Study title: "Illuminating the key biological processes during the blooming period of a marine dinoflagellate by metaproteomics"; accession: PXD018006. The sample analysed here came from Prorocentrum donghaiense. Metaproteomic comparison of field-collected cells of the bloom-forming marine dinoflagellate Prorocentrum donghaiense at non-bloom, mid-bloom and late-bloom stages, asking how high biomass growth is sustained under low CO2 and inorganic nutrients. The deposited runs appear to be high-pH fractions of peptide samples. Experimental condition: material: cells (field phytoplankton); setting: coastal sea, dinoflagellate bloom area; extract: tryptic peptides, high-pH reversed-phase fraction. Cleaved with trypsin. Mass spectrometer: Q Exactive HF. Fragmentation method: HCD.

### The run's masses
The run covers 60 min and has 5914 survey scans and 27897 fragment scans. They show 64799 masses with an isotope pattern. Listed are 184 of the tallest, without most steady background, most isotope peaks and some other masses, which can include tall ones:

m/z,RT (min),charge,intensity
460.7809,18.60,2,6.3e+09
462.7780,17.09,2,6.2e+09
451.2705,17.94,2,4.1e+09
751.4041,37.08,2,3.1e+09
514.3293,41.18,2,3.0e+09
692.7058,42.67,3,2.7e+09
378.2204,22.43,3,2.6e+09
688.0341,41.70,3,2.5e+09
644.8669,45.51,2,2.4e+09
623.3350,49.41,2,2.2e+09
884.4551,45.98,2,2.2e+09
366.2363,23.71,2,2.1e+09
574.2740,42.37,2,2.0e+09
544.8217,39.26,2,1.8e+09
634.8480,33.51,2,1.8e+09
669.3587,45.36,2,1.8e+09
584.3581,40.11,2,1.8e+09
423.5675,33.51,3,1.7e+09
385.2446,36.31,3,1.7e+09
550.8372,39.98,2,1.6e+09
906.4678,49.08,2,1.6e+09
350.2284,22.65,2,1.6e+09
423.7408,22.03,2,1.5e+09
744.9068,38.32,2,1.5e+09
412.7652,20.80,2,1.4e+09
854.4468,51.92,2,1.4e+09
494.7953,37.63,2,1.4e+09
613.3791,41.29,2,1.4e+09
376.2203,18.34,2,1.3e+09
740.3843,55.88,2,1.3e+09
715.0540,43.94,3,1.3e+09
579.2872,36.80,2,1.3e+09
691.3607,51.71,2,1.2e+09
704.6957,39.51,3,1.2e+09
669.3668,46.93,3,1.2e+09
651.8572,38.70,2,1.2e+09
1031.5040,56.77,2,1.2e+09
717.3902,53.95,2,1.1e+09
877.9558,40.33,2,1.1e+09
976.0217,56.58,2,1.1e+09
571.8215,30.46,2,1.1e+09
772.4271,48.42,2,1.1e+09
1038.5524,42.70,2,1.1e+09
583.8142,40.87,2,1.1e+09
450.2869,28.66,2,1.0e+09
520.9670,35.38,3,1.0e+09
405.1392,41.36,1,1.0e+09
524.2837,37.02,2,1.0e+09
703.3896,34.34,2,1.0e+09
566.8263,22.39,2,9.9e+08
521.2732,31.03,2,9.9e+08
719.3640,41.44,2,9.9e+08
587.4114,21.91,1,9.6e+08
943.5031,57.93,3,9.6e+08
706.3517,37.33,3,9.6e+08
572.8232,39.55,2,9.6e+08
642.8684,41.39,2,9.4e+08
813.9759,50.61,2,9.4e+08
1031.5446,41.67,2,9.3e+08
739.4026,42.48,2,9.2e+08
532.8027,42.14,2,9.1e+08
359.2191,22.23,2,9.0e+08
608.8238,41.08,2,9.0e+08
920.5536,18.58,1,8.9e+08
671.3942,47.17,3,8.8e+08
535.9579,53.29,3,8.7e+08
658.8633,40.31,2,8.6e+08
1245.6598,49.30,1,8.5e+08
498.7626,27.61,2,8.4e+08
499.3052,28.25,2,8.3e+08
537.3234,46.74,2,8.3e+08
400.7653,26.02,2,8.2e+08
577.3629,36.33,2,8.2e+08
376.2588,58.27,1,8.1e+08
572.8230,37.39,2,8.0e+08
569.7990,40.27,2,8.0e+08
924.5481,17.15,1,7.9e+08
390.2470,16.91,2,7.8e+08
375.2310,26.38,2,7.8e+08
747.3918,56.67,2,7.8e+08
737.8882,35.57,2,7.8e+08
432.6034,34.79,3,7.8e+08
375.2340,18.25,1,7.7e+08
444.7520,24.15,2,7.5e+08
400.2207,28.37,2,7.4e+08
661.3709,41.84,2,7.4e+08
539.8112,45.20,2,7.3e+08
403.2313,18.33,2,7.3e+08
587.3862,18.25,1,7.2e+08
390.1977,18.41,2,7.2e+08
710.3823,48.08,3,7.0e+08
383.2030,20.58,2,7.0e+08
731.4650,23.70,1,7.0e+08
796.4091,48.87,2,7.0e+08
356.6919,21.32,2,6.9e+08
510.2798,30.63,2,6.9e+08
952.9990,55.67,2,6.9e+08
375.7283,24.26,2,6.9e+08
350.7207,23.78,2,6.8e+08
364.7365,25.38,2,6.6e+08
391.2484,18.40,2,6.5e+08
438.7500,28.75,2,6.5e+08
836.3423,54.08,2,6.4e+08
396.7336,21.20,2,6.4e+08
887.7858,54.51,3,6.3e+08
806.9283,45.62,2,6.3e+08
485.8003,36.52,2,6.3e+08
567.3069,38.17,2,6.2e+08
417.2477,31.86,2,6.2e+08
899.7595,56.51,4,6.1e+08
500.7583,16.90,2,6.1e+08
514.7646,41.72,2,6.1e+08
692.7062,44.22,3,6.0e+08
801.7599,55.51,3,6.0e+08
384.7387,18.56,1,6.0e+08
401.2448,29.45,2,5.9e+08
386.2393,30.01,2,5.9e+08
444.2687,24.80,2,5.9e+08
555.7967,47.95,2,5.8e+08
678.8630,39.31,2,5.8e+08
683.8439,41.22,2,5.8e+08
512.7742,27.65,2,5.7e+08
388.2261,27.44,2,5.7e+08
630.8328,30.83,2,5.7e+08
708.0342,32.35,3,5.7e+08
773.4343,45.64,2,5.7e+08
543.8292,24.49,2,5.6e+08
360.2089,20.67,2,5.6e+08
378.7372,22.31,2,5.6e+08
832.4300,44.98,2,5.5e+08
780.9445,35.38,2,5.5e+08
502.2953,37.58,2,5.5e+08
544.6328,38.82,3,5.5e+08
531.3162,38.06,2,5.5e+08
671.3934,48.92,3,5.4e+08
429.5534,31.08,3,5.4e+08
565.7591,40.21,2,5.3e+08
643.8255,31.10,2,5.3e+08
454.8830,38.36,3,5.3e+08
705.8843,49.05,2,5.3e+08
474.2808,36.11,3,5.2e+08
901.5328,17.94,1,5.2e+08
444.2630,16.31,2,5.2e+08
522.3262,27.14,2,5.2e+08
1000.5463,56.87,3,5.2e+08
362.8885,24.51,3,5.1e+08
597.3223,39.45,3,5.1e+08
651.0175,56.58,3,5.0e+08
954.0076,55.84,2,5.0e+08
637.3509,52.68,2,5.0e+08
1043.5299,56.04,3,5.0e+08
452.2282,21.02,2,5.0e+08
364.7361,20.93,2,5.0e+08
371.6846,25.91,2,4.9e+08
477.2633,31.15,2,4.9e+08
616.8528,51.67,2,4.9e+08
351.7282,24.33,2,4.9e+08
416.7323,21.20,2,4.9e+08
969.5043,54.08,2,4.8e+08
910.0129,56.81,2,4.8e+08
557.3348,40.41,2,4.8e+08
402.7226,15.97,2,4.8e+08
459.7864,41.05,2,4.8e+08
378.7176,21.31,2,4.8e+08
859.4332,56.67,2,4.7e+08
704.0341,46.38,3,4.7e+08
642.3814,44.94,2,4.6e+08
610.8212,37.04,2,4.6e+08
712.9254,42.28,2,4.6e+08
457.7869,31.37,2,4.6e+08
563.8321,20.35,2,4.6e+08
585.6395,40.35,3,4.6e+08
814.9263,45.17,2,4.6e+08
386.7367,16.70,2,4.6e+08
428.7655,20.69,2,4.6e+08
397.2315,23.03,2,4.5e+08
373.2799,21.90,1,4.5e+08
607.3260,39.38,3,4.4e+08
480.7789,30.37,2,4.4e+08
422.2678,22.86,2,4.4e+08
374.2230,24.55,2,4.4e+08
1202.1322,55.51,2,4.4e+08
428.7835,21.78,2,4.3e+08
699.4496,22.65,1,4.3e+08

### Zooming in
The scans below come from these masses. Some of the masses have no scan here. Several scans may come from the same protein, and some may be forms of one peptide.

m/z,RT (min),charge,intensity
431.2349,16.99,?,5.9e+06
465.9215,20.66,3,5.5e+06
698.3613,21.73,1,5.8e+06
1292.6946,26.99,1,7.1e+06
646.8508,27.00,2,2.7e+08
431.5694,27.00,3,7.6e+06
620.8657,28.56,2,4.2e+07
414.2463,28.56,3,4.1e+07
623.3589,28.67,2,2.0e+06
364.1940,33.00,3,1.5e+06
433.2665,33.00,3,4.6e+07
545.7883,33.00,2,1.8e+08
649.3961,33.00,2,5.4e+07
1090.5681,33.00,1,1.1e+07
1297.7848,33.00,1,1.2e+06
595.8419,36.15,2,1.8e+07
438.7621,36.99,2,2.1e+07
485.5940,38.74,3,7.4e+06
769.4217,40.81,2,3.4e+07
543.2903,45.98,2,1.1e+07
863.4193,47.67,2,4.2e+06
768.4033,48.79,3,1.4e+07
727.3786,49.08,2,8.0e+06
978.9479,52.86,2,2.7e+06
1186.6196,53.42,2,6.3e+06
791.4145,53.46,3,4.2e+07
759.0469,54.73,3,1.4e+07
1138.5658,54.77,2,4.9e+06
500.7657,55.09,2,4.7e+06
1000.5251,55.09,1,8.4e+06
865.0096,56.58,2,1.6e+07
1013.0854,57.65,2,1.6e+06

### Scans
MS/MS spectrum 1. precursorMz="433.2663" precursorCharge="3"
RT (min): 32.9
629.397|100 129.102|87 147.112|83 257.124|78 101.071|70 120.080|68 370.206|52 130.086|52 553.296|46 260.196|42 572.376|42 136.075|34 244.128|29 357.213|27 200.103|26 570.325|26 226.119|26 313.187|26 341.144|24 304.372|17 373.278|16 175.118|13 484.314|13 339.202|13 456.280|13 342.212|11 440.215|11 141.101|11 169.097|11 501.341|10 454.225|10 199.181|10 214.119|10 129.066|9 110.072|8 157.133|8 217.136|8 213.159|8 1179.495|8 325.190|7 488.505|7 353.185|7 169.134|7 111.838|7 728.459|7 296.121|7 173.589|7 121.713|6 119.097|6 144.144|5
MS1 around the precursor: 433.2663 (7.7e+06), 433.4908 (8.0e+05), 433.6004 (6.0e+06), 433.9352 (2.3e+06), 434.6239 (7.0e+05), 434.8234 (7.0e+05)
Putative IDs: {"DKIVNVGAQLIK": "99%"}
Ions assigned: imm Q at 101.071 | internal GA at 129.066 | y1-H2O at 129.102 | y1-NH3 at 130.086 | y1 at 147.112 | internal AQ at 200.103 | internal IV at 213.159 | internal VN at 214.119 | b2-H2O at 226.119 | b2 at 244.128 | internal GAQ at 257.124 | y2 at 260.196 | internal VNV at 313.187 | b3-H2O at 339.202 | b3 at 357.213 | internal VNVG at 370.206 | y3 at 373.278 | b4 at 456.280 | y4-NH3 at 484.314 | y4 at 501.341 | b5-NH3 at 553.296 | b5 at 570.325 | y5 at 572.376 | y6 at 629.397 | y7 at 728.459

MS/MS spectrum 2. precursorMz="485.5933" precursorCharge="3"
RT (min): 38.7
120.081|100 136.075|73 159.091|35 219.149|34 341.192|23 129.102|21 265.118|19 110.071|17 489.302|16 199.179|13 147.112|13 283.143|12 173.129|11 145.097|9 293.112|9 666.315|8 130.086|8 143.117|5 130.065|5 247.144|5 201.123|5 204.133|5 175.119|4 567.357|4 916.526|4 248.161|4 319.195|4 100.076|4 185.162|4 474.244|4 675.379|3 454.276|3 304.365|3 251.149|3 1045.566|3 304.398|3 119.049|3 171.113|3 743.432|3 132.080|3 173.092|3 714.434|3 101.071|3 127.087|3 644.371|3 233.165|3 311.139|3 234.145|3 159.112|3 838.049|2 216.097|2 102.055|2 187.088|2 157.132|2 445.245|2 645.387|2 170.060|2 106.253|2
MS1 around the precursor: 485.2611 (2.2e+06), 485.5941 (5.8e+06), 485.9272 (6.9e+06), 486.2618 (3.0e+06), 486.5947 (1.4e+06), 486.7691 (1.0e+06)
Putative IDs: {"VFYETTFLLHGK": "99%"}
Ions assigned: imm E at 102.055 | imm H at 110.071 | imm F at 120.081 | y1-H2O at 129.102 | y1-NH3 at 130.086 | imm Y at 136.075 | y1 at 147.112 | y2 at 204.133 | a2 at 219.149 | b2 at 247.144 | internal LH at 251.149 | internal YE-CO at 265.118 | internal FY-CO at 283.143 | internal YE at 293.112 | internal FY at 311.139 | y3 at 341.192 | y4 at 454.276 | y5 at 567.357 | y6 at 714.434 | y8 at 916.526 | y9 at 1045.566

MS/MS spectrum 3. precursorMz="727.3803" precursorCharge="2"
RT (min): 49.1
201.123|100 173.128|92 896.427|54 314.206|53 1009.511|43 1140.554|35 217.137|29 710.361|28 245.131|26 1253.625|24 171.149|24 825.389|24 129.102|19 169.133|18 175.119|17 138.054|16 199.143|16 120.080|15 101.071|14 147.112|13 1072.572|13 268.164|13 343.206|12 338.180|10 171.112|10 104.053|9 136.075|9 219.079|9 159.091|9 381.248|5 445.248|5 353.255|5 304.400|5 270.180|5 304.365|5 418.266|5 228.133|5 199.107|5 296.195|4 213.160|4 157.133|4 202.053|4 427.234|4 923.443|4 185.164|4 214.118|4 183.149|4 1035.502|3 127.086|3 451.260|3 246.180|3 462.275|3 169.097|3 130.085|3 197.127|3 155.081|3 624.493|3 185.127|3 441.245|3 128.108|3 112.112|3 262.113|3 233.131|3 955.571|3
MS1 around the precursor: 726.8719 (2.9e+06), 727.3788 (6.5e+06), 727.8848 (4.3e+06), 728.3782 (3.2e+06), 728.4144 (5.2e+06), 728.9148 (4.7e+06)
Putative IDs: {"TVLMIADQMLYR": "99%"}
Ions assigned: imm Q at 101.071 | imm M at 104.053 | imm Y at 136.075 | internal IA-CO at 157.133 | a2 at 173.128 | y1 at 175.119 | internal IA at 185.127 | internal VL-CO at 185.164 | b2 at 201.123 | internal VL at 213.160 | internal LM-CO at 217.137 | internal LM at 245.131 | b3-H2O at 296.195 | b3 at 314.206 | y2 at 338.180 | b4-H2O at 427.234 | b4 at 445.248 | y3 at 451.260 | y5 at 710.361 | y6 at 825.389 | y7 at 896.427 | y8 at 1009.511 | y9 at 1140.554 | y10 at 1253.625

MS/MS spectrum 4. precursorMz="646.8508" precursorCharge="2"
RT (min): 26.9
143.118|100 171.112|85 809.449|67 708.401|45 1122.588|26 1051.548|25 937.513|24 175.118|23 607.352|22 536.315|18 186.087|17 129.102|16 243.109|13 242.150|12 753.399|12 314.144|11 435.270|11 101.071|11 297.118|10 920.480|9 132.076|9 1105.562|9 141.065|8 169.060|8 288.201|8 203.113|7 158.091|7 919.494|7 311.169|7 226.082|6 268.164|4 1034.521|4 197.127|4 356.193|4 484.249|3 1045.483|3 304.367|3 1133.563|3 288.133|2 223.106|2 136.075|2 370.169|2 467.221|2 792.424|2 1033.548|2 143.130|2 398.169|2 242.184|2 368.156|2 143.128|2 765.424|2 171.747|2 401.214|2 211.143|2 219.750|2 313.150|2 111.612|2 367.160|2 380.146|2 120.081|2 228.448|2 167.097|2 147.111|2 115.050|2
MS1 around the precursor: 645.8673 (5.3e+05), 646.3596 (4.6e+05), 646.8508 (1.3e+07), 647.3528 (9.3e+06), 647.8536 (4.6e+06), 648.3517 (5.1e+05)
Putative IDs: {"AVANQTTATFIR": "99%"}
Ions assigned: imm Q at 101.071 | imm F at 120.081 | a2 at 143.118 | y1-NH3 at 158.091 | b2 at 171.112 | y1 at 175.118 | internal AN at 186.087 | b3 at 242.150 | internal NQ at 243.109 | y2 at 288.201 | internal ANQ at 314.144 | b4 at 356.193 | y3 at 435.270 | b5-NH3 at 467.221 | b5 at 484.249 | y4 at 536.315 | y5 at 607.352 | y6 at 708.401 | y7-NH3 at 792.424 | y7 at 809.449 | y8-H2O at 919.494 | y8-NH3 at 920.480 | y8 at 937.513 | y9-H2O at 1033.548 | y9-NH3 at 1034.521 | y9 at 1051.548 | y10-NH3 at 1105.562 | y10 at 1122.588

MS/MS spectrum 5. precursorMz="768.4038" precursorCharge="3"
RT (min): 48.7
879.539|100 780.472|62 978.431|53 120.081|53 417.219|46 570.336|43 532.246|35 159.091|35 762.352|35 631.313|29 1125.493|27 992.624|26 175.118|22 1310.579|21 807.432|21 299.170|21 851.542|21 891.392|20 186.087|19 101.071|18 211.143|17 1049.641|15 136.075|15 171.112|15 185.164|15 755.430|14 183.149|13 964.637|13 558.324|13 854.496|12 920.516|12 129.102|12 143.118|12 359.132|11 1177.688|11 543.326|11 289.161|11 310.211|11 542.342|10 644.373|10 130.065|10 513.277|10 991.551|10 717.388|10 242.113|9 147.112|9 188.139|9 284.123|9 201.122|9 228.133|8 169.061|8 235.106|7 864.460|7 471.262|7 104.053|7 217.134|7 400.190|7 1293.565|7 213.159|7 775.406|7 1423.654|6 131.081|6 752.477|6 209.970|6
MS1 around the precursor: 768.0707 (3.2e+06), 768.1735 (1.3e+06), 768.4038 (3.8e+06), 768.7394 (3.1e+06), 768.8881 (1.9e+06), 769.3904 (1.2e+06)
Putative IDs: {"RVQSVPLVIGQFSEMVDQNR picked at isotope +1": "99%"}
Ions assigned: imm Q at 101.071 | imm M at 104.053 | b2-NH3^2 at 120.081 | internal IG-CO at 143.118 | internal IG at 171.112 | y1 at 175.118 | internal PL-CO at 183.149 | internal LV-CO at 185.164 | internal GQ at 186.087 | internal PL at 211.143 | internal LV at 213.159 | internal VQ at 228.133 | internal FS at 235.106 | y2 at 289.161 | internal IGQ at 299.170 | internal VPL at 310.211 | y3-NH3 at 400.190 | y3 at 417.219 | b4 at 471.262 | y4 at 532.246 | a5 at 542.342 | b5 at 570.336 | y5 at 631.313 | a7 at 752.477 | y6 at 762.352 | b7 at 780.472 | a8 at 851.542 | b8 at 879.539 | y7 at 891.392 | y8 at 978.431 | b9 at 992.624 | b10 at 1049.641 | y9 at 1125.493 | b11 at 1177.688 | y11-NH3 at 1293.565 | y11 at 1310.579 | y12 at 1423.654

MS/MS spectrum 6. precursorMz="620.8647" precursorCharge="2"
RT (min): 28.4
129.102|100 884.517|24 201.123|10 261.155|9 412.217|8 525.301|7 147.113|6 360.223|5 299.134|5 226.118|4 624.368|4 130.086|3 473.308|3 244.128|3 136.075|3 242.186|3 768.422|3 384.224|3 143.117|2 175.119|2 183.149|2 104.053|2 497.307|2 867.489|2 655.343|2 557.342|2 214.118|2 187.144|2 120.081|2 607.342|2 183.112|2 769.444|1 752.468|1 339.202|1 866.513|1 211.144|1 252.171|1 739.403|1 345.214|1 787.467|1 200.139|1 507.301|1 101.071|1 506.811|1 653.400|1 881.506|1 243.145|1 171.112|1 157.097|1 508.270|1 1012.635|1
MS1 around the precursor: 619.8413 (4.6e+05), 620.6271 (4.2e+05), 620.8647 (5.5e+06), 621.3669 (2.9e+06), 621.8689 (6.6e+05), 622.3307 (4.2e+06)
Putative IDs: {"DLKPSNILVNK": "99%"}
Ions assigned: y1-H2O at 129.102 | y1-NH3 at 130.086 | y1 at 147.113 | a2 at 201.123 | y2-H2O at 243.145 | y2-NH3 at 244.128 | y2 at 261.155 | internal PSN at 299.134 | b3-H2O at 339.202 | y3 at 360.223 | internal PSNI at 412.217 | y4 at 473.308 | y9^2 at 506.811 | internal PSNIL at 525.301 | internal PSNILV at 624.368 | b6 at 655.343 | b7 at 768.422 | y7 at 787.467 | y8-H2O at 866.513 | y8-NH3 at 867.489 | b8 at 881.506 | y8 at 884.517

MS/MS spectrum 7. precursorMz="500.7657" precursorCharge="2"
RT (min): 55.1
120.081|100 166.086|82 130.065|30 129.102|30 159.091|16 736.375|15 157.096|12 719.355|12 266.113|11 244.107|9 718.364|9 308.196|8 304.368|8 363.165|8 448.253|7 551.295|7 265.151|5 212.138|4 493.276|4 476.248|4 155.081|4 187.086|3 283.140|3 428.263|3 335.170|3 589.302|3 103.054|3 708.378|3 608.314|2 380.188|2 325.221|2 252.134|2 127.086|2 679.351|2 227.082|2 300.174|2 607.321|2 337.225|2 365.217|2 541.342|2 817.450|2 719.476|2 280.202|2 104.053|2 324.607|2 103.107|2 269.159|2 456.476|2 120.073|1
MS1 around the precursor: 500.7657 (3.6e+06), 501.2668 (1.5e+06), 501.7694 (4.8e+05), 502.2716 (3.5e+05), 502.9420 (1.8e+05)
Putative IDs: {"QGPPLWGVF": "99%"}
Ions assigned: imm F at 120.081 | internal GP-CO at 127.086 | internal GV-CO at 129.102 | internal GP at 155.081 | internal GV at 157.096 | imm W at 159.091 | y1 at 166.086 | internal WG at 244.107 | internal GPP at 252.134 | y2 at 265.151 | b3-NH3 at 266.113 | b3 at 283.140 | internal PPL at 308.196 | b4-NH3 at 363.165 | internal GPPL at 365.217 | b4 at 380.188 | b5-NH3 at 476.248 | b5 at 493.276 | internal PPLWG at 551.295 | b6 at 679.351 | a7 at 708.378 | b7-H2O at 718.364 | b7-NH3 at 719.355 | b7 at 736.375

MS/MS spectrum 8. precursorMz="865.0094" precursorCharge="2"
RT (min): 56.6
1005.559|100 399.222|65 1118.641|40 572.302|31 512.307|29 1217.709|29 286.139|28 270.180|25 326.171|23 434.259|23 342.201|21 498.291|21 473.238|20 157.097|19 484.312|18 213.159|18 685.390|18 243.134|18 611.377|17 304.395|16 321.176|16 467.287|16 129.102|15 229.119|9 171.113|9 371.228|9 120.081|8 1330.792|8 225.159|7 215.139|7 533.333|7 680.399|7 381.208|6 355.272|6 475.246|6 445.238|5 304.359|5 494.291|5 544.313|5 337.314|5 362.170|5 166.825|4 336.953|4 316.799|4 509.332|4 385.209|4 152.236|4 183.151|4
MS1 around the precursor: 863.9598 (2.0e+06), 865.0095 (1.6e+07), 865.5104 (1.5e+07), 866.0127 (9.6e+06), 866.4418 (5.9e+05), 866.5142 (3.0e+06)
Putative IDs: unidentified

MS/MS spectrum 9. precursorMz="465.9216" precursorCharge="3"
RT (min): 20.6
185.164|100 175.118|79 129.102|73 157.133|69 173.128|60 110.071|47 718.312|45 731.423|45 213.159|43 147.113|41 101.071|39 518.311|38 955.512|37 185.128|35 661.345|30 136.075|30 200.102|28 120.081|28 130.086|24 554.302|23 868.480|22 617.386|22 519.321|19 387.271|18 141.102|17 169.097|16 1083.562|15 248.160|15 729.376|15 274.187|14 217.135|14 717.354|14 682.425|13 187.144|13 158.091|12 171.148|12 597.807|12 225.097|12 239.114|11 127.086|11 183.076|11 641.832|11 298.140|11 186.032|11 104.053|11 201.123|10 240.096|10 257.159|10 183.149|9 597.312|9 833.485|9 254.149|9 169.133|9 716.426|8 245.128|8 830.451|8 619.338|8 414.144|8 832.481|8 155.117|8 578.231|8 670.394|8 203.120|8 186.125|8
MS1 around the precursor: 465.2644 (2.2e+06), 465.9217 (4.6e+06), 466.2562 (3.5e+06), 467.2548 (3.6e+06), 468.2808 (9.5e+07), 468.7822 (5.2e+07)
Putative IDs: unidentified

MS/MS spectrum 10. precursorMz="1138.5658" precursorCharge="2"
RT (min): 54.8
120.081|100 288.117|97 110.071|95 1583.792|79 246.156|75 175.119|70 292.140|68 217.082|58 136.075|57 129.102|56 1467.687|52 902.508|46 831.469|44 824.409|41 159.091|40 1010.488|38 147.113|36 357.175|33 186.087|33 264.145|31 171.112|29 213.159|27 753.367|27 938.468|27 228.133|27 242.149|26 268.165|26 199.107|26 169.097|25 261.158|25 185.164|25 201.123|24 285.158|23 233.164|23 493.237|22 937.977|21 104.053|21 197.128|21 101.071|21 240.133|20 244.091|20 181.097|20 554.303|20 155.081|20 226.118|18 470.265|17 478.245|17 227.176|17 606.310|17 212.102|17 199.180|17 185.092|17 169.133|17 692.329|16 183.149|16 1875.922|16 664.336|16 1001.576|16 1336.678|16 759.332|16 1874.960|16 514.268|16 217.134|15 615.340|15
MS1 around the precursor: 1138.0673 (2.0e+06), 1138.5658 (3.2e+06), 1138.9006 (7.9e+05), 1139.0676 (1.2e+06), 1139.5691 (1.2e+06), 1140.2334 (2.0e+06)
Putative IDs: {"SEAIPGHPGVNVFLYFWDAR picked at isotope +1": "60%", "something else": "40%"}
Ions assigned: imm H at 110.071 | imm F at 120.081 | imm Y at 136.075 | imm W at 159.091 | y1 at 175.119 | b2 at 217.082 | y2 at 246.156 | internal IPG at 268.165 | b3 at 288.117 | internal PGH at 292.140 | a7 at 664.336 | b7 at 692.329 | y16^2 at 937.977 | y13 at 1583.792 | y16 at 1874.960

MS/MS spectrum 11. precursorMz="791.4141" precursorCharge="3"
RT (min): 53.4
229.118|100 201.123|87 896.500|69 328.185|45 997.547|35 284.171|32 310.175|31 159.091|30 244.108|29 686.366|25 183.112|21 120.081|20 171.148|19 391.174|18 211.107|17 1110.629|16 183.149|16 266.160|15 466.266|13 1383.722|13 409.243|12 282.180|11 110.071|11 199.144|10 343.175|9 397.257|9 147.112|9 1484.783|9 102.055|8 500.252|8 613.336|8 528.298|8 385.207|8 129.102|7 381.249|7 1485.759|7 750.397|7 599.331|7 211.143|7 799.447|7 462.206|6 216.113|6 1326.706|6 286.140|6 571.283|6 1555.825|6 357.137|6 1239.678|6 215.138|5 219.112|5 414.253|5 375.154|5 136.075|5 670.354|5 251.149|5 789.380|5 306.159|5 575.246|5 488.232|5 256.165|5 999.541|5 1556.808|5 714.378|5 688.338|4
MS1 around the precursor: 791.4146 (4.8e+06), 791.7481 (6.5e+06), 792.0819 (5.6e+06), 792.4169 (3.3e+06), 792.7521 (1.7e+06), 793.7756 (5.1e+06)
Putative IDs: {"EVVVGWFATGSEITPISAMIHK": "99%"}
Ions assigned: a1 at 102.055 | imm H at 110.071 | imm F at 120.081 | y1-H2O at 129.102 | y1 at 147.112 | imm W at 159.091 | internal VV-CO at 171.148 | internal PI-CO at 183.149 | internal VV at 199.144 | a2 at 201.123 | b2-H2O at 211.107 | internal PI at 211.143 | internal IT at 215.138 | internal GW-CO at 216.113 | internal FA at 219.112 | b2 at 229.118 | internal GW at 244.108 | internal IH at 251.149 | internal VVG at 256.165 | y2-H2O at 266.160 | y2 at 284.171 | b3-H2O at 310.175 | b3 at 328.185 | internal VGW at 343.175 | internal GWF at 391.174 | y3 at 397.257 | b4-H2O at 409.243 | b5-H2O at 466.266 | internal PISAM at 500.252 | y4 at 528.298 | y5 at 599.331 | internal PISAMI at 613.336 | b6 at 670.354 | y6 at 686.366 | y7 at 799.447 | y8 at 896.500 | y9 at 997.547 | y10 at 1110.629 | y11 at 1239.678 | y12 at 1326.706 | y13 at 1383.722 | y14 at 1484.783

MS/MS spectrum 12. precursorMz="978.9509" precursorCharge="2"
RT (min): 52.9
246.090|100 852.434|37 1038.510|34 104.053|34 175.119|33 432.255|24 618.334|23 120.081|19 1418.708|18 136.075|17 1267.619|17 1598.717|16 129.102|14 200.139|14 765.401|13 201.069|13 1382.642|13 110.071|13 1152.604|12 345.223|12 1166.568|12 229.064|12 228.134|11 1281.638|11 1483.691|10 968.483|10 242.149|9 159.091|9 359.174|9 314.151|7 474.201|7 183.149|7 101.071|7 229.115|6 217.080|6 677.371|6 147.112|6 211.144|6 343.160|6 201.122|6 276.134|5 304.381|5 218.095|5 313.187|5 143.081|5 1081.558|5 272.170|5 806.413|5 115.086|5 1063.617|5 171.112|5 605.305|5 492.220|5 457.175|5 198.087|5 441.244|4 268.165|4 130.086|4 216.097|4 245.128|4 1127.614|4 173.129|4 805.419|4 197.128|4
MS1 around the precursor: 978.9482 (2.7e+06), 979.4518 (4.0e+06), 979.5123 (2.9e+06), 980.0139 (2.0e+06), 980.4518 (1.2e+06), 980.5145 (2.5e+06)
Putative IDs: {"MNIDTDTQWAYWSGIR": "99%"}
Ions assigned: imm Q at 101.071 | imm M at 104.053 | imm Y at 136.075 | imm W at 159.091 | internal GI at 171.112 | y1 at 175.119 | internal NI-CO at 200.139 | internal DT at 217.080 | a2 at 218.095 | internal NI at 228.134 | b2-NH3 at 229.064 | b2 at 246.090 | internal NID at 343.160 | y3 at 345.223 | b3 at 359.174 | y4 at 432.255 | b4-NH3 at 457.175 | b4 at 474.201 | y5 at 618.334 | y7 at 852.434 | y8 at 1038.510 | y9 at 1166.568 | y10 at 1267.619 | y11 at 1382.642 | y12 at 1483.691 | y13 at 1598.717

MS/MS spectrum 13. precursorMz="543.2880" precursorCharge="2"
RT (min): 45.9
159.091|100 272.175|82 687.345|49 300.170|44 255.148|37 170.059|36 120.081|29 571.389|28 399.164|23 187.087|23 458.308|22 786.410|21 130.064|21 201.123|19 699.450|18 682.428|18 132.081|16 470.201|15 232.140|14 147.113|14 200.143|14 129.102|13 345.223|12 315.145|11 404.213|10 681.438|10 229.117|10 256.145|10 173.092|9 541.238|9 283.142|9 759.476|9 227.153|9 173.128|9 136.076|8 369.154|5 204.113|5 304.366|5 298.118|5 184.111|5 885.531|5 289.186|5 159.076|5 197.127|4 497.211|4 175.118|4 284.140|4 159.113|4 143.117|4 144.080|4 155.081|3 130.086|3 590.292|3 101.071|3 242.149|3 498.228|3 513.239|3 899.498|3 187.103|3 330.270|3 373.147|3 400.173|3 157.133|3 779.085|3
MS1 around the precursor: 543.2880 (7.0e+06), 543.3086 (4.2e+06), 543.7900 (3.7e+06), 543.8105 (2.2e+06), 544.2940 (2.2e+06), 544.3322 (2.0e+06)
Putative IDs: {"WLVPWDAAK": "90%"}
Ions assigned: y1-H2O at 129.102 | y1-NH3 at 130.086 | y1 at 147.113 | imm W at 159.091 | y2-NH3 at 201.123 | a2 at 272.175 | y3 at 289.186 | b2 at 300.170 | internal WDA at 373.147 | internal PWD at 399.164 | y4 at 404.213 | internal PWDA at 470.201 | internal PWDAA at 541.238 | y5 at 590.292 | y6 at 687.345 | y7 at 786.410 | y8 at 899.498

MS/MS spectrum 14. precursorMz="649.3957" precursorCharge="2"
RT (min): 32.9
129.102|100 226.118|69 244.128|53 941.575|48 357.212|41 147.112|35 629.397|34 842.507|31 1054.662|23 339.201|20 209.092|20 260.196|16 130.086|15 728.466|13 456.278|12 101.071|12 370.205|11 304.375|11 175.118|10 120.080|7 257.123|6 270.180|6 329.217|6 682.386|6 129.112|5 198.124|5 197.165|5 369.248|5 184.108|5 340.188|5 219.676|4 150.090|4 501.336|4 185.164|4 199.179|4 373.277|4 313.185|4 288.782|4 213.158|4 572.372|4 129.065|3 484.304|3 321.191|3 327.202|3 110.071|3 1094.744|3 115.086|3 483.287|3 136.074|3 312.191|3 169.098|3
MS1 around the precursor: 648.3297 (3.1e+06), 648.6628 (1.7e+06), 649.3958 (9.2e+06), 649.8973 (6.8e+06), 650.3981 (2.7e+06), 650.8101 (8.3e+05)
Same neutral mass as scan 1, in a different charge state and at about the same time. Recurring here: scan 1's b4, y1, y2, y3, y4, y5, y6 and y7.
Putative IDs: {"DKIVNVGAQLIK": "99%"}
Ions assigned: imm Q at 101.071 | internal GA at 129.065 | y1-H2O at 129.102 | y1-NH3 at 130.086 | y1 at 147.112 | internal IV-CO at 185.164 | internal IV at 213.158 | b2-H2O at 226.118 | b2 at 244.128 | internal GAQ at 257.123 | y2 at 260.196 | internal VNV at 313.185 | internal IVN at 327.202 | a3 at 329.217 | b3-H2O at 339.201 | b3-NH3 at 340.188 | b3 at 357.212 | internal VNVG at 370.205 | y3 at 373.277 | b4 at 456.278 | y4 at 501.336 | y5 at 572.372 | y6 at 629.397 | y7 at 728.466 | y8 at 842.507 | y9 at 941.575 | y10 at 1054.662

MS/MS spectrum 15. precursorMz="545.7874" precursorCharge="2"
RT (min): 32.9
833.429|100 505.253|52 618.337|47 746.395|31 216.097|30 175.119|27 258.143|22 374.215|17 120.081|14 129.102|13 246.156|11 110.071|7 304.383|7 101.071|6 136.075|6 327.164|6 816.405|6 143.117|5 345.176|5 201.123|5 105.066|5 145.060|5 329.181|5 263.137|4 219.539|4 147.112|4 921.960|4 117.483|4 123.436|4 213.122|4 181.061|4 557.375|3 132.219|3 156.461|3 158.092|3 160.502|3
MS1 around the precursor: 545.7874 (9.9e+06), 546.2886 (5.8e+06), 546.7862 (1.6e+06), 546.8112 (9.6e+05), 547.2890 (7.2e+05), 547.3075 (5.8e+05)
Putative IDs: {"SGISQLMQAR": "99%"}
Ions assigned: imm Q at 101.071 | b2 at 145.060 | y1-NH3 at 158.092 | y1 at 175.119 | internal IS at 201.123 | internal SQ at 216.097 | y2 at 246.156 | b3 at 258.143 | b4-H2O at 327.164 | internal ISQ at 329.181 | b4 at 345.176 | y3 at 374.215 | y4 at 505.253 | y5 at 618.337 | y6 at 746.395 | y7-NH3 at 816.405 | y7 at 833.429

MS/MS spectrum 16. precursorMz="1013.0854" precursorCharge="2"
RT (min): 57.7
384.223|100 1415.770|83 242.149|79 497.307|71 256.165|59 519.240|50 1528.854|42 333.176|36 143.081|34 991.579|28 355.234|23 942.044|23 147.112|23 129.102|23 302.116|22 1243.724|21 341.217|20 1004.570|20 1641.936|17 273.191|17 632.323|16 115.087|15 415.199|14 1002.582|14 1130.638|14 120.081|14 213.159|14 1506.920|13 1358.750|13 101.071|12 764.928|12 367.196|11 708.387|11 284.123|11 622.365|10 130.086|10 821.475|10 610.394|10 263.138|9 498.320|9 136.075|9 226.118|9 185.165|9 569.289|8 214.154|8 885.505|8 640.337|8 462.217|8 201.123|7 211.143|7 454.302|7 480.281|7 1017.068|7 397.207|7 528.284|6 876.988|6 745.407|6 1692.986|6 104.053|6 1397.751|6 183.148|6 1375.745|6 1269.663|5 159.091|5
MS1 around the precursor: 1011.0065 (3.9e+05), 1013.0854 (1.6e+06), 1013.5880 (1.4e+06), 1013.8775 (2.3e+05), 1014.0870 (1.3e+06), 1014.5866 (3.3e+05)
Putative IDs: none found

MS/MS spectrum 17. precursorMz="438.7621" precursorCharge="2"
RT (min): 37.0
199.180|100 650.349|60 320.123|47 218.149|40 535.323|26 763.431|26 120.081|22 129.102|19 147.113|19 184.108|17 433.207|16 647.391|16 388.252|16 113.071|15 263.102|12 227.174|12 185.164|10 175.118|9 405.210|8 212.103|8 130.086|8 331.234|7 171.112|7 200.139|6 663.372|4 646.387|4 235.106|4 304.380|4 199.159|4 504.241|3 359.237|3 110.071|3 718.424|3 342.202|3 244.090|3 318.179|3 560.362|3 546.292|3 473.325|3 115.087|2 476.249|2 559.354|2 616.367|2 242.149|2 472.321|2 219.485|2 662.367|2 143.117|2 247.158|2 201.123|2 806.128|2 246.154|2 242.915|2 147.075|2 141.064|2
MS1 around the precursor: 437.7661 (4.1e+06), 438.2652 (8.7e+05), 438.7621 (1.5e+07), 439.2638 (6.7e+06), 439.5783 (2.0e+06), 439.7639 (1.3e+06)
Putative IDs: {"IIDFGLAK": "60%", "LIDFGLAK": "35%"}
The I/L forms fit the peaks equally well.
Ions assigned, assuming the first: imm F at 120.081 | y1-H2O at 129.102 | y1-NH3 at 130.086 | internal GL-CO at 143.117 | y1 at 147.113 | internal GL at 171.112 | a2 at 199.180 | y2-H2O at 200.139 | y2-NH3 at 201.123 | y2 at 218.149 | b2 at 227.174 | internal DF-CO at 235.106 | internal GLA at 242.149 | internal DF at 263.102 | internal FGL at 318.179 | internal DFG at 320.123 | y3 at 331.234 | b3 at 342.202 | y4 at 388.252 | internal IDFG at 433.207 | y5 at 535.323 | b5 at 546.292 | y6 at 650.349 | y7 at 763.431

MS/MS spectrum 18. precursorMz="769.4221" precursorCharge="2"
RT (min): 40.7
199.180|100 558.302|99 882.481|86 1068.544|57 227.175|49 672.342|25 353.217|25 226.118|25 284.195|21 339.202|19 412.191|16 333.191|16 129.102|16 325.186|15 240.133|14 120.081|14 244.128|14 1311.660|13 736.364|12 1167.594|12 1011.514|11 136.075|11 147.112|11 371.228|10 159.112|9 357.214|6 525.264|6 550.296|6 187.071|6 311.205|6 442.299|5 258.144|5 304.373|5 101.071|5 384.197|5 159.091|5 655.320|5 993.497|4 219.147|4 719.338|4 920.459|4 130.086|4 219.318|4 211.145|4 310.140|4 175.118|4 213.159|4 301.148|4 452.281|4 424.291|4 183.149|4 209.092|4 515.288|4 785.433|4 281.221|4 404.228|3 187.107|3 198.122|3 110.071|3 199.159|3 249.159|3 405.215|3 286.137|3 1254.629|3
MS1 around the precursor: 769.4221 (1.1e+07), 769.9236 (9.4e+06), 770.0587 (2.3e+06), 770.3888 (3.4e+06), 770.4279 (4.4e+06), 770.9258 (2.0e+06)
Putative IDs: {"LLGSVGEPINPGAWK": "99%"}
Ions assigned: y1-H2O at 129.102 | y1-NH3 at 130.086 | y1 at 147.112 | imm W at 159.091 | internal SV-CO at 159.112 | internal PI-CO at 183.149 | internal GE at 187.071 | internal SV at 187.107 | a2 at 199.180 | internal PI at 211.145 | internal PGA at 226.118 | b2 at 227.175 | internal LGS-H2O at 240.133 | internal GSV at 244.128 | internal LGS at 258.144 | b3 at 284.195 | internal VGE at 286.137 | internal GSVG at 301.148 | internal PIN at 325.186 | y2 at 333.191 | b4-H2O at 353.217 | internal LGSV at 357.214 | b4 at 371.228 | y3 at 404.228 | b5-H2O at 452.281 | internal PINPGA at 550.296 | y5 at 558.302 | y6-NH3 at 655.320 | y6 at 672.342 | y7 at 785.433 | y8 at 882.481 | y9-H2O at 993.497 | y9 at 1011.514 | y10 at 1068.544 | y11 at 1167.594 | y12 at 1254.629 | y13 at 1311.660

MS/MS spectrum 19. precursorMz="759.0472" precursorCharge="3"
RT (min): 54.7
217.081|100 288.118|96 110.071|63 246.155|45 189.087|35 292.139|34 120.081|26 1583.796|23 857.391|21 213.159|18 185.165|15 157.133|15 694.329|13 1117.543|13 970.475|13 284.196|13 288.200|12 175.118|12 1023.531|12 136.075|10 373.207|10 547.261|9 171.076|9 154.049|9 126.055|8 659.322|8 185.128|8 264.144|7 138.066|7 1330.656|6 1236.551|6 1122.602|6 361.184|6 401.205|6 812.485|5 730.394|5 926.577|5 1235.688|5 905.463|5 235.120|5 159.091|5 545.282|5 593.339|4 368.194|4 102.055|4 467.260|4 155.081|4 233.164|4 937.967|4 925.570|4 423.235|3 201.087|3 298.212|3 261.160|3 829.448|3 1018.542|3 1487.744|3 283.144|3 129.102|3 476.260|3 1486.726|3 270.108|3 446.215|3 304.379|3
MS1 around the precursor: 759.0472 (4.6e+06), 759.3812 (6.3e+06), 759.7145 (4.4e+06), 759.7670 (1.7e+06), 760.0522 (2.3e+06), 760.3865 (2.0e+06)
Putative IDs: {"SEAIPGHPGVNVFLYFWDAR": "99%"}
Ions assigned: imm E at 102.055 | imm H at 110.071 | imm F at 120.081 | imm Y at 136.075 | internal PG at 155.081 | internal AI-CO at 157.133 | imm W at 159.091 | y1 at 175.118 | internal AI at 185.128 | a2 at 189.087 | internal EA at 201.087 | b2 at 217.081 | internal FL-CO at 233.164 | internal HP at 235.120 | y2 at 246.155 | internal FL at 261.160 | b3-H2O at 270.108 | b3 at 288.118 | internal PGH at 292.139 | y3 at 361.184 | internal PGVN at 368.194 | a4 at 373.207 | b4 at 401.205 | internal PGHPG at 446.215 | internal PGVNV at 467.260 | internal PGHPGV at 545.282 | y4 at 547.261 | y5 at 694.329 | y6 at 857.391 | y16^2 at 937.967 | y7 at 970.475 | y8 at 1117.543 | y10 at 1330.656 | y13 at 1583.796

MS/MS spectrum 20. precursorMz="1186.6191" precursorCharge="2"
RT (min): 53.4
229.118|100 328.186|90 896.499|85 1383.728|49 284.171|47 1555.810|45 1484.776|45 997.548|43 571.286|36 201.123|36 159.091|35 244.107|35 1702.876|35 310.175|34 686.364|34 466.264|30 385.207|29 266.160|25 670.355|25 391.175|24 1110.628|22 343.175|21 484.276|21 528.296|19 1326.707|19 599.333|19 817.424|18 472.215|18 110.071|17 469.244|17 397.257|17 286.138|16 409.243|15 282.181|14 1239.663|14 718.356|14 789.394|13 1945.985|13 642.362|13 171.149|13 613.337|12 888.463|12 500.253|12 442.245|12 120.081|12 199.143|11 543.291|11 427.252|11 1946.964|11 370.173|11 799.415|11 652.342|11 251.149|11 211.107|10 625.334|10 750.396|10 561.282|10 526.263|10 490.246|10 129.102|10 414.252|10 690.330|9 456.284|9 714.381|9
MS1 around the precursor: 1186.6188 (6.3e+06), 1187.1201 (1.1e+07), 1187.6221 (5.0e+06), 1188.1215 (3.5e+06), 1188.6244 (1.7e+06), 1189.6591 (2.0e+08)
Same neutral mass as scan 11, at another charge and at about the same time. Recurring here: scan 11's y6, y8, y9, y10, y11, y12, y13 and y14.
Putative IDs: {"EVVVGWFATGSEITPISAMIHK": "99%"}
Ions assigned: imm H at 110.071 | imm F at 120.081 | y1-H2O at 129.102 | imm W at 159.091 | internal VV-CO at 171.149 | internal VV at 199.143 | a2 at 201.123 | b2-H2O at 211.107 | b2 at 229.118 | internal GW at 244.107 | internal IH at 251.149 | y2-H2O at 266.160 | y2 at 284.171 | b3-H2O at 310.175 | b3 at 328.186 | internal VGW at 343.175 | internal GWF at 391.175 | y3 at 397.257 | b4-H2O at 409.243 | b4 at 427.252 | internal VVGW at 442.245 | a5 at 456.284 | b5-H2O at 466.264 | b5 at 484.276 | internal VGWF at 490.246 | internal PISAM at 500.253 | y4 at 528.296 | y5 at 599.333 | internal PISAMI at 613.337 | a6 at 642.362 | b6-H2O at 652.342 | b6 at 670.355 | y6 at 686.364 | b7-H2O at 799.415 | b7 at 817.424 | b8 at 888.463 | y8 at 896.499 | y9 at 997.548 | y10 at 1110.628 | y11 at 1239.663 | y12 at 1326.707 | y13 at 1383.728 | y14 at 1484.776 | y15 at 1555.810 | y16 at 1702.876 | y18 at 1945.985

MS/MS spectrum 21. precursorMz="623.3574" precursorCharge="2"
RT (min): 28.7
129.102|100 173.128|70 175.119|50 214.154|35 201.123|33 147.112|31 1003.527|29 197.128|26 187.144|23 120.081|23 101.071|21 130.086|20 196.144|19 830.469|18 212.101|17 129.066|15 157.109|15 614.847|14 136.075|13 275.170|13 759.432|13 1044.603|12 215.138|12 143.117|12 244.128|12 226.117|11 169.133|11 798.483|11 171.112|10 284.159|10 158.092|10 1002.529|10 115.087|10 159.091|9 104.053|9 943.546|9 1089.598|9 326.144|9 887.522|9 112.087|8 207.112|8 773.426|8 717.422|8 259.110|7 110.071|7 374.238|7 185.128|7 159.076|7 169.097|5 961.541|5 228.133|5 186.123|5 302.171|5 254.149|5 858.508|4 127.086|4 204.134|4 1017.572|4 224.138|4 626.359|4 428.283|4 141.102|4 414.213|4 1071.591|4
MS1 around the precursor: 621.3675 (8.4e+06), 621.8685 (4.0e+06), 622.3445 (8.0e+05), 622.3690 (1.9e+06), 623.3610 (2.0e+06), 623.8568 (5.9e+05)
Putative IDs: {"RQEIVFIGQR": "99%"}
Ions assigned: imm Q at 101.071 | imm R-NH3 at 112.087 | imm F at 120.081 | y1-H2O at 157.109 | y1-NH3 at 158.092 | y1 at 175.119 | b3 at 414.213 | parent-NH3^2 at 614.847 | b5 at 626.359 | b6 at 773.426 | y8 at 961.541 | b9 at 1071.591 | y9 at 1089.598

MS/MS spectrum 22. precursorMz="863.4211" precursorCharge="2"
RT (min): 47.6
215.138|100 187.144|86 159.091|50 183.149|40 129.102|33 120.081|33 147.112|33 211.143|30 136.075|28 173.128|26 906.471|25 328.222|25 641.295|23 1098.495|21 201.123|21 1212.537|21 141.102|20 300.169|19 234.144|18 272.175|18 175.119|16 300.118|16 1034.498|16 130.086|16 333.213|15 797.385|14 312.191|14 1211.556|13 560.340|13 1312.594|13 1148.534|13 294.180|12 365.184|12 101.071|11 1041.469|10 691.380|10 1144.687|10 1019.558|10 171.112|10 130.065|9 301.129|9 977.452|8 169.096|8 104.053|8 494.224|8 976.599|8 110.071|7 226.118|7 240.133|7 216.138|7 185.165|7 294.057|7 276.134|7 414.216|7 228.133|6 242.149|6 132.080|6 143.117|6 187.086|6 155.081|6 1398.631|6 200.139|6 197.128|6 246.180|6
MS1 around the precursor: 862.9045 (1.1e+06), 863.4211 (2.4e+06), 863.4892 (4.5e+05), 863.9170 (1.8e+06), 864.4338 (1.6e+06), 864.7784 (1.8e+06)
Putative IDs: {"TILWNGPM[+15.9949]GVFEMSK": "99%"}
Ions assigned: imm M at 104.053 | imm F at 120.081 | y1-H2O at 129.102 | y1-NH3 at 130.086 | y1 at 147.112 | internal GP at 155.081 | imm W at 159.091 | a2 at 187.144 | b2-H2O at 197.128 | b2 at 215.138 | y2 at 234.144 | internal LW-CO at 272.175 | internal LW at 300.169 | internal WN at 301.129 | b3 at 328.222 | y3 at 365.184 | internal LWN at 414.216 | y4 at 494.224 | y5 at 641.295 | y7 at 797.385 | y10-CH4SO at 1034.498 | y9 at 1041.469 | y10 at 1098.495 | y11-CH4SO at 1148.534 | y11 at 1212.537

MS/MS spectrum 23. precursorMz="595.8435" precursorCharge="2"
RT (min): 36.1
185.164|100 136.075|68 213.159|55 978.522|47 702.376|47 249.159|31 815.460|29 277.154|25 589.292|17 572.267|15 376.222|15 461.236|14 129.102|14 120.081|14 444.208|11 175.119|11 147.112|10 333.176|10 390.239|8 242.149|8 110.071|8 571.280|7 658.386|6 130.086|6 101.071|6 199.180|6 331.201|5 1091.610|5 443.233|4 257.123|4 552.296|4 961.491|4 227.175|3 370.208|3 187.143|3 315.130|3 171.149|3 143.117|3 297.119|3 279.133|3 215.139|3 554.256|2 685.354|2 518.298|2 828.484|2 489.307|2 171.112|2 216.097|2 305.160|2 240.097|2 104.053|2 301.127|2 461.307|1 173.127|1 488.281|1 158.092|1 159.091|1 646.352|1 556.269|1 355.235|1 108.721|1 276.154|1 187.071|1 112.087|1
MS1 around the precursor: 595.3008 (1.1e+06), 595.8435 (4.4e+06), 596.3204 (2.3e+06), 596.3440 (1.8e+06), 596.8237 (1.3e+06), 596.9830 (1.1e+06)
Putative IDs: {"VLYLLQQGEK": "99%"}
Ions assigned: imm Q at 101.071 | y1-H2O at 129.102 | y1-NH3 at 130.086 | imm Y at 136.075 | y1 at 147.112 | a2 at 185.164 | internal GE at 187.071 | internal LL-CO at 199.180 | b2 at 213.159 | internal LL at 227.175 | internal LQ at 242.149 | internal LY-CO at 249.159 | internal QQ at 257.123 | y2 at 276.154 | internal LY at 277.154 | internal QGE-H2O at 297.119 | internal QGE at 315.130 | y3 at 333.176 | internal LLQ at 355.235 | internal LQQ at 370.208 | b3 at 376.222 | internal LYL at 390.239 | y4-NH3 at 444.208 | y4 at 461.236 | b4 at 489.307 | internal YLLQ at 518.298 | y5-H2O at 571.280 | y5-NH3 at 572.267 | y5 at 589.292 | y6-NH3 at 685.354 | y6 at 702.376 | y7 at 815.460 | y8-NH3 at 961.491 | y8 at 978.522 | y9 at 1091.610

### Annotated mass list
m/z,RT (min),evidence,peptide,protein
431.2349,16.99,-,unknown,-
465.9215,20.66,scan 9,unknown,-
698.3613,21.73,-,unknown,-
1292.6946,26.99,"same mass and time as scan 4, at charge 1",AVANQTTATFIR,AAA+ ATPase domain-containing protein (A0ABN9SV23)
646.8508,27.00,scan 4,AVANQTTATFIR,AAA+ ATPase domain-containing protein (A0ABN9SV23)
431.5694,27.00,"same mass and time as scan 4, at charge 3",AVANQTTATFIR,AAA+ ATPase domain-containing protein (A0ABN9SV23)
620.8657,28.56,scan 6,DLKPSNILVNK,Mitogen-activated protein kinase (A0ABN9USA2)
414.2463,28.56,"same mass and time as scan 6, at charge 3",DLKPSNILVNK,Mitogen-activated protein kinase (A0ABN9USA2)
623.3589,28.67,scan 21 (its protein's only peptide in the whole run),RQEIVFIGQR,CobW C-terminal domain-containing protein (A0ABN9RUC0) (rests on one peptide)
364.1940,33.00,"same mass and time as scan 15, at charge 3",SGISQLMQAR,MPN domain-containing protein (A0ABN9XGP5)
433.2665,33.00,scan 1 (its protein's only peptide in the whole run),DKIVNVGAQLIK,CCT-eta (A0ABN9SFN6) (rests on one peptide)
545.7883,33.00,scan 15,SGISQLMQAR,MPN domain-containing protein (A0ABN9XGP5)
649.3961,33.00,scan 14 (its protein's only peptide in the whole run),DKIVNVGAQLIK,CCT-eta (A0ABN9SFN6) (rests on one peptide)
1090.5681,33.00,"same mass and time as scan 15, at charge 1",SGISQLMQAR,MPN domain-containing protein (A0ABN9XGP5)
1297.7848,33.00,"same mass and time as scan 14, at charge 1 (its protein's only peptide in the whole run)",DKIVNVGAQLIK,CCT-eta (A0ABN9SFN6) (rests on one peptide)
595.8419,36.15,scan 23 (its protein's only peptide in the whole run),VLYLLQQGEK,Clathrin/coatomer adaptor adaptin-like N-terminal domain-containing protein (A0ABN9WIS3) (rests on one peptide)
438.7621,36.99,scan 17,IIDFGLAK (I or L uncertain),Casein kinase I (A0ABN9PRV0)
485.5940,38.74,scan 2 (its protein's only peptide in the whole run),VFYETTFLLHGK,Ribosomal protein S6 (A0ABN9S0B0) (rests on one peptide)
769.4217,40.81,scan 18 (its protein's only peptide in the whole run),LLGSVGEPINPGAWK,Acetyl-coenzyme A synthetase (A0ABN9TK47) (rests on one peptide)
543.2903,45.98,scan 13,WLVPWDAAK,Uncharacterized protein (A0ABN9XD92)
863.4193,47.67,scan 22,TILWNGPM[+15.9949]GVFEMSK,Phosphoglycerate kinase (A0ABN9VWM9)
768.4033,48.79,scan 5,RVQSVPLVIGQFSEMVDQNR picked at isotope +1,AAA+ ATPase domain-containing protein (A0ABN9SV23)
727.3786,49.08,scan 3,TVLMIADQMLYR,Casein kinase I (A0ABN9PRV0)
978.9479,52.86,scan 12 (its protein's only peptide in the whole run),MNIDTDTQWAYWSGIR,fructose-bisphosphate aldolase (A0ABN9UNC9) (rests on one peptide)
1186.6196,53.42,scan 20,EVVVGWFATGSEITPISAMIHK,MPN domain-containing protein (A0ABN9XGP5)
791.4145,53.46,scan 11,EVVVGWFATGSEITPISAMIHK,MPN domain-containing protein (A0ABN9XGP5)
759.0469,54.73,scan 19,SEAIPGHPGVNVFLYFWDAR,Uncharacterized protein (A0ABN9XD92)
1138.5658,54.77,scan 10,SEAIPGHPGVNVFLYFWDAR picked at isotope +1 (uncertain),"Uncharacterized protein (A0ABN9XD92), if the peptide is right"
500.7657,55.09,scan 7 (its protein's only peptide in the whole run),QGPPLWGVF,Cytochrome c domain-containing protein (A0ABN9UZB4) (rests on one peptide)
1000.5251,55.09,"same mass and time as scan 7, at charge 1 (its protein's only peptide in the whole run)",QGPPLWGVF,Cytochrome c domain-containing protein (A0ABN9UZB4) (rests on one peptide)
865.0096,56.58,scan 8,unknown,-
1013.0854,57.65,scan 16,unknown,-

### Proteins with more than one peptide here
- Scans 3 and 17: 2 peptides of Casein kinase I (PCOR1329_LOCUS5422, A0ABN9PRV0, Prorocentrum cordatum). These scans cover residues 288-299 and 331-338 of its 475 residues.
- Scans 4 and 5: 2 peptides of AAA+ ATPase domain-containing protein (PCOR1329_LOCUS32824, A0ABN9SV23, Prorocentrum cordatum). These scans cover residues 59-78 and 196-207 of its 969 residues.
- Scans 11, 15 and 20: 2 peptides of MPN domain-containing protein (PCOR1329_LOCUS75636, A0ABN9XGP5, Prorocentrum cordatum). These scans cover residues 120-141 and 208-217 of its 330 residues.
- Scans 13 and 19: 2 peptides of Uncharacterized protein (PCOR1329_LOCUS74519, A0ABN9XD92, Prorocentrum cordatum). These scans cover residues 93-112 and 147-155 of its 461 residues. Scan 10 may belong here too.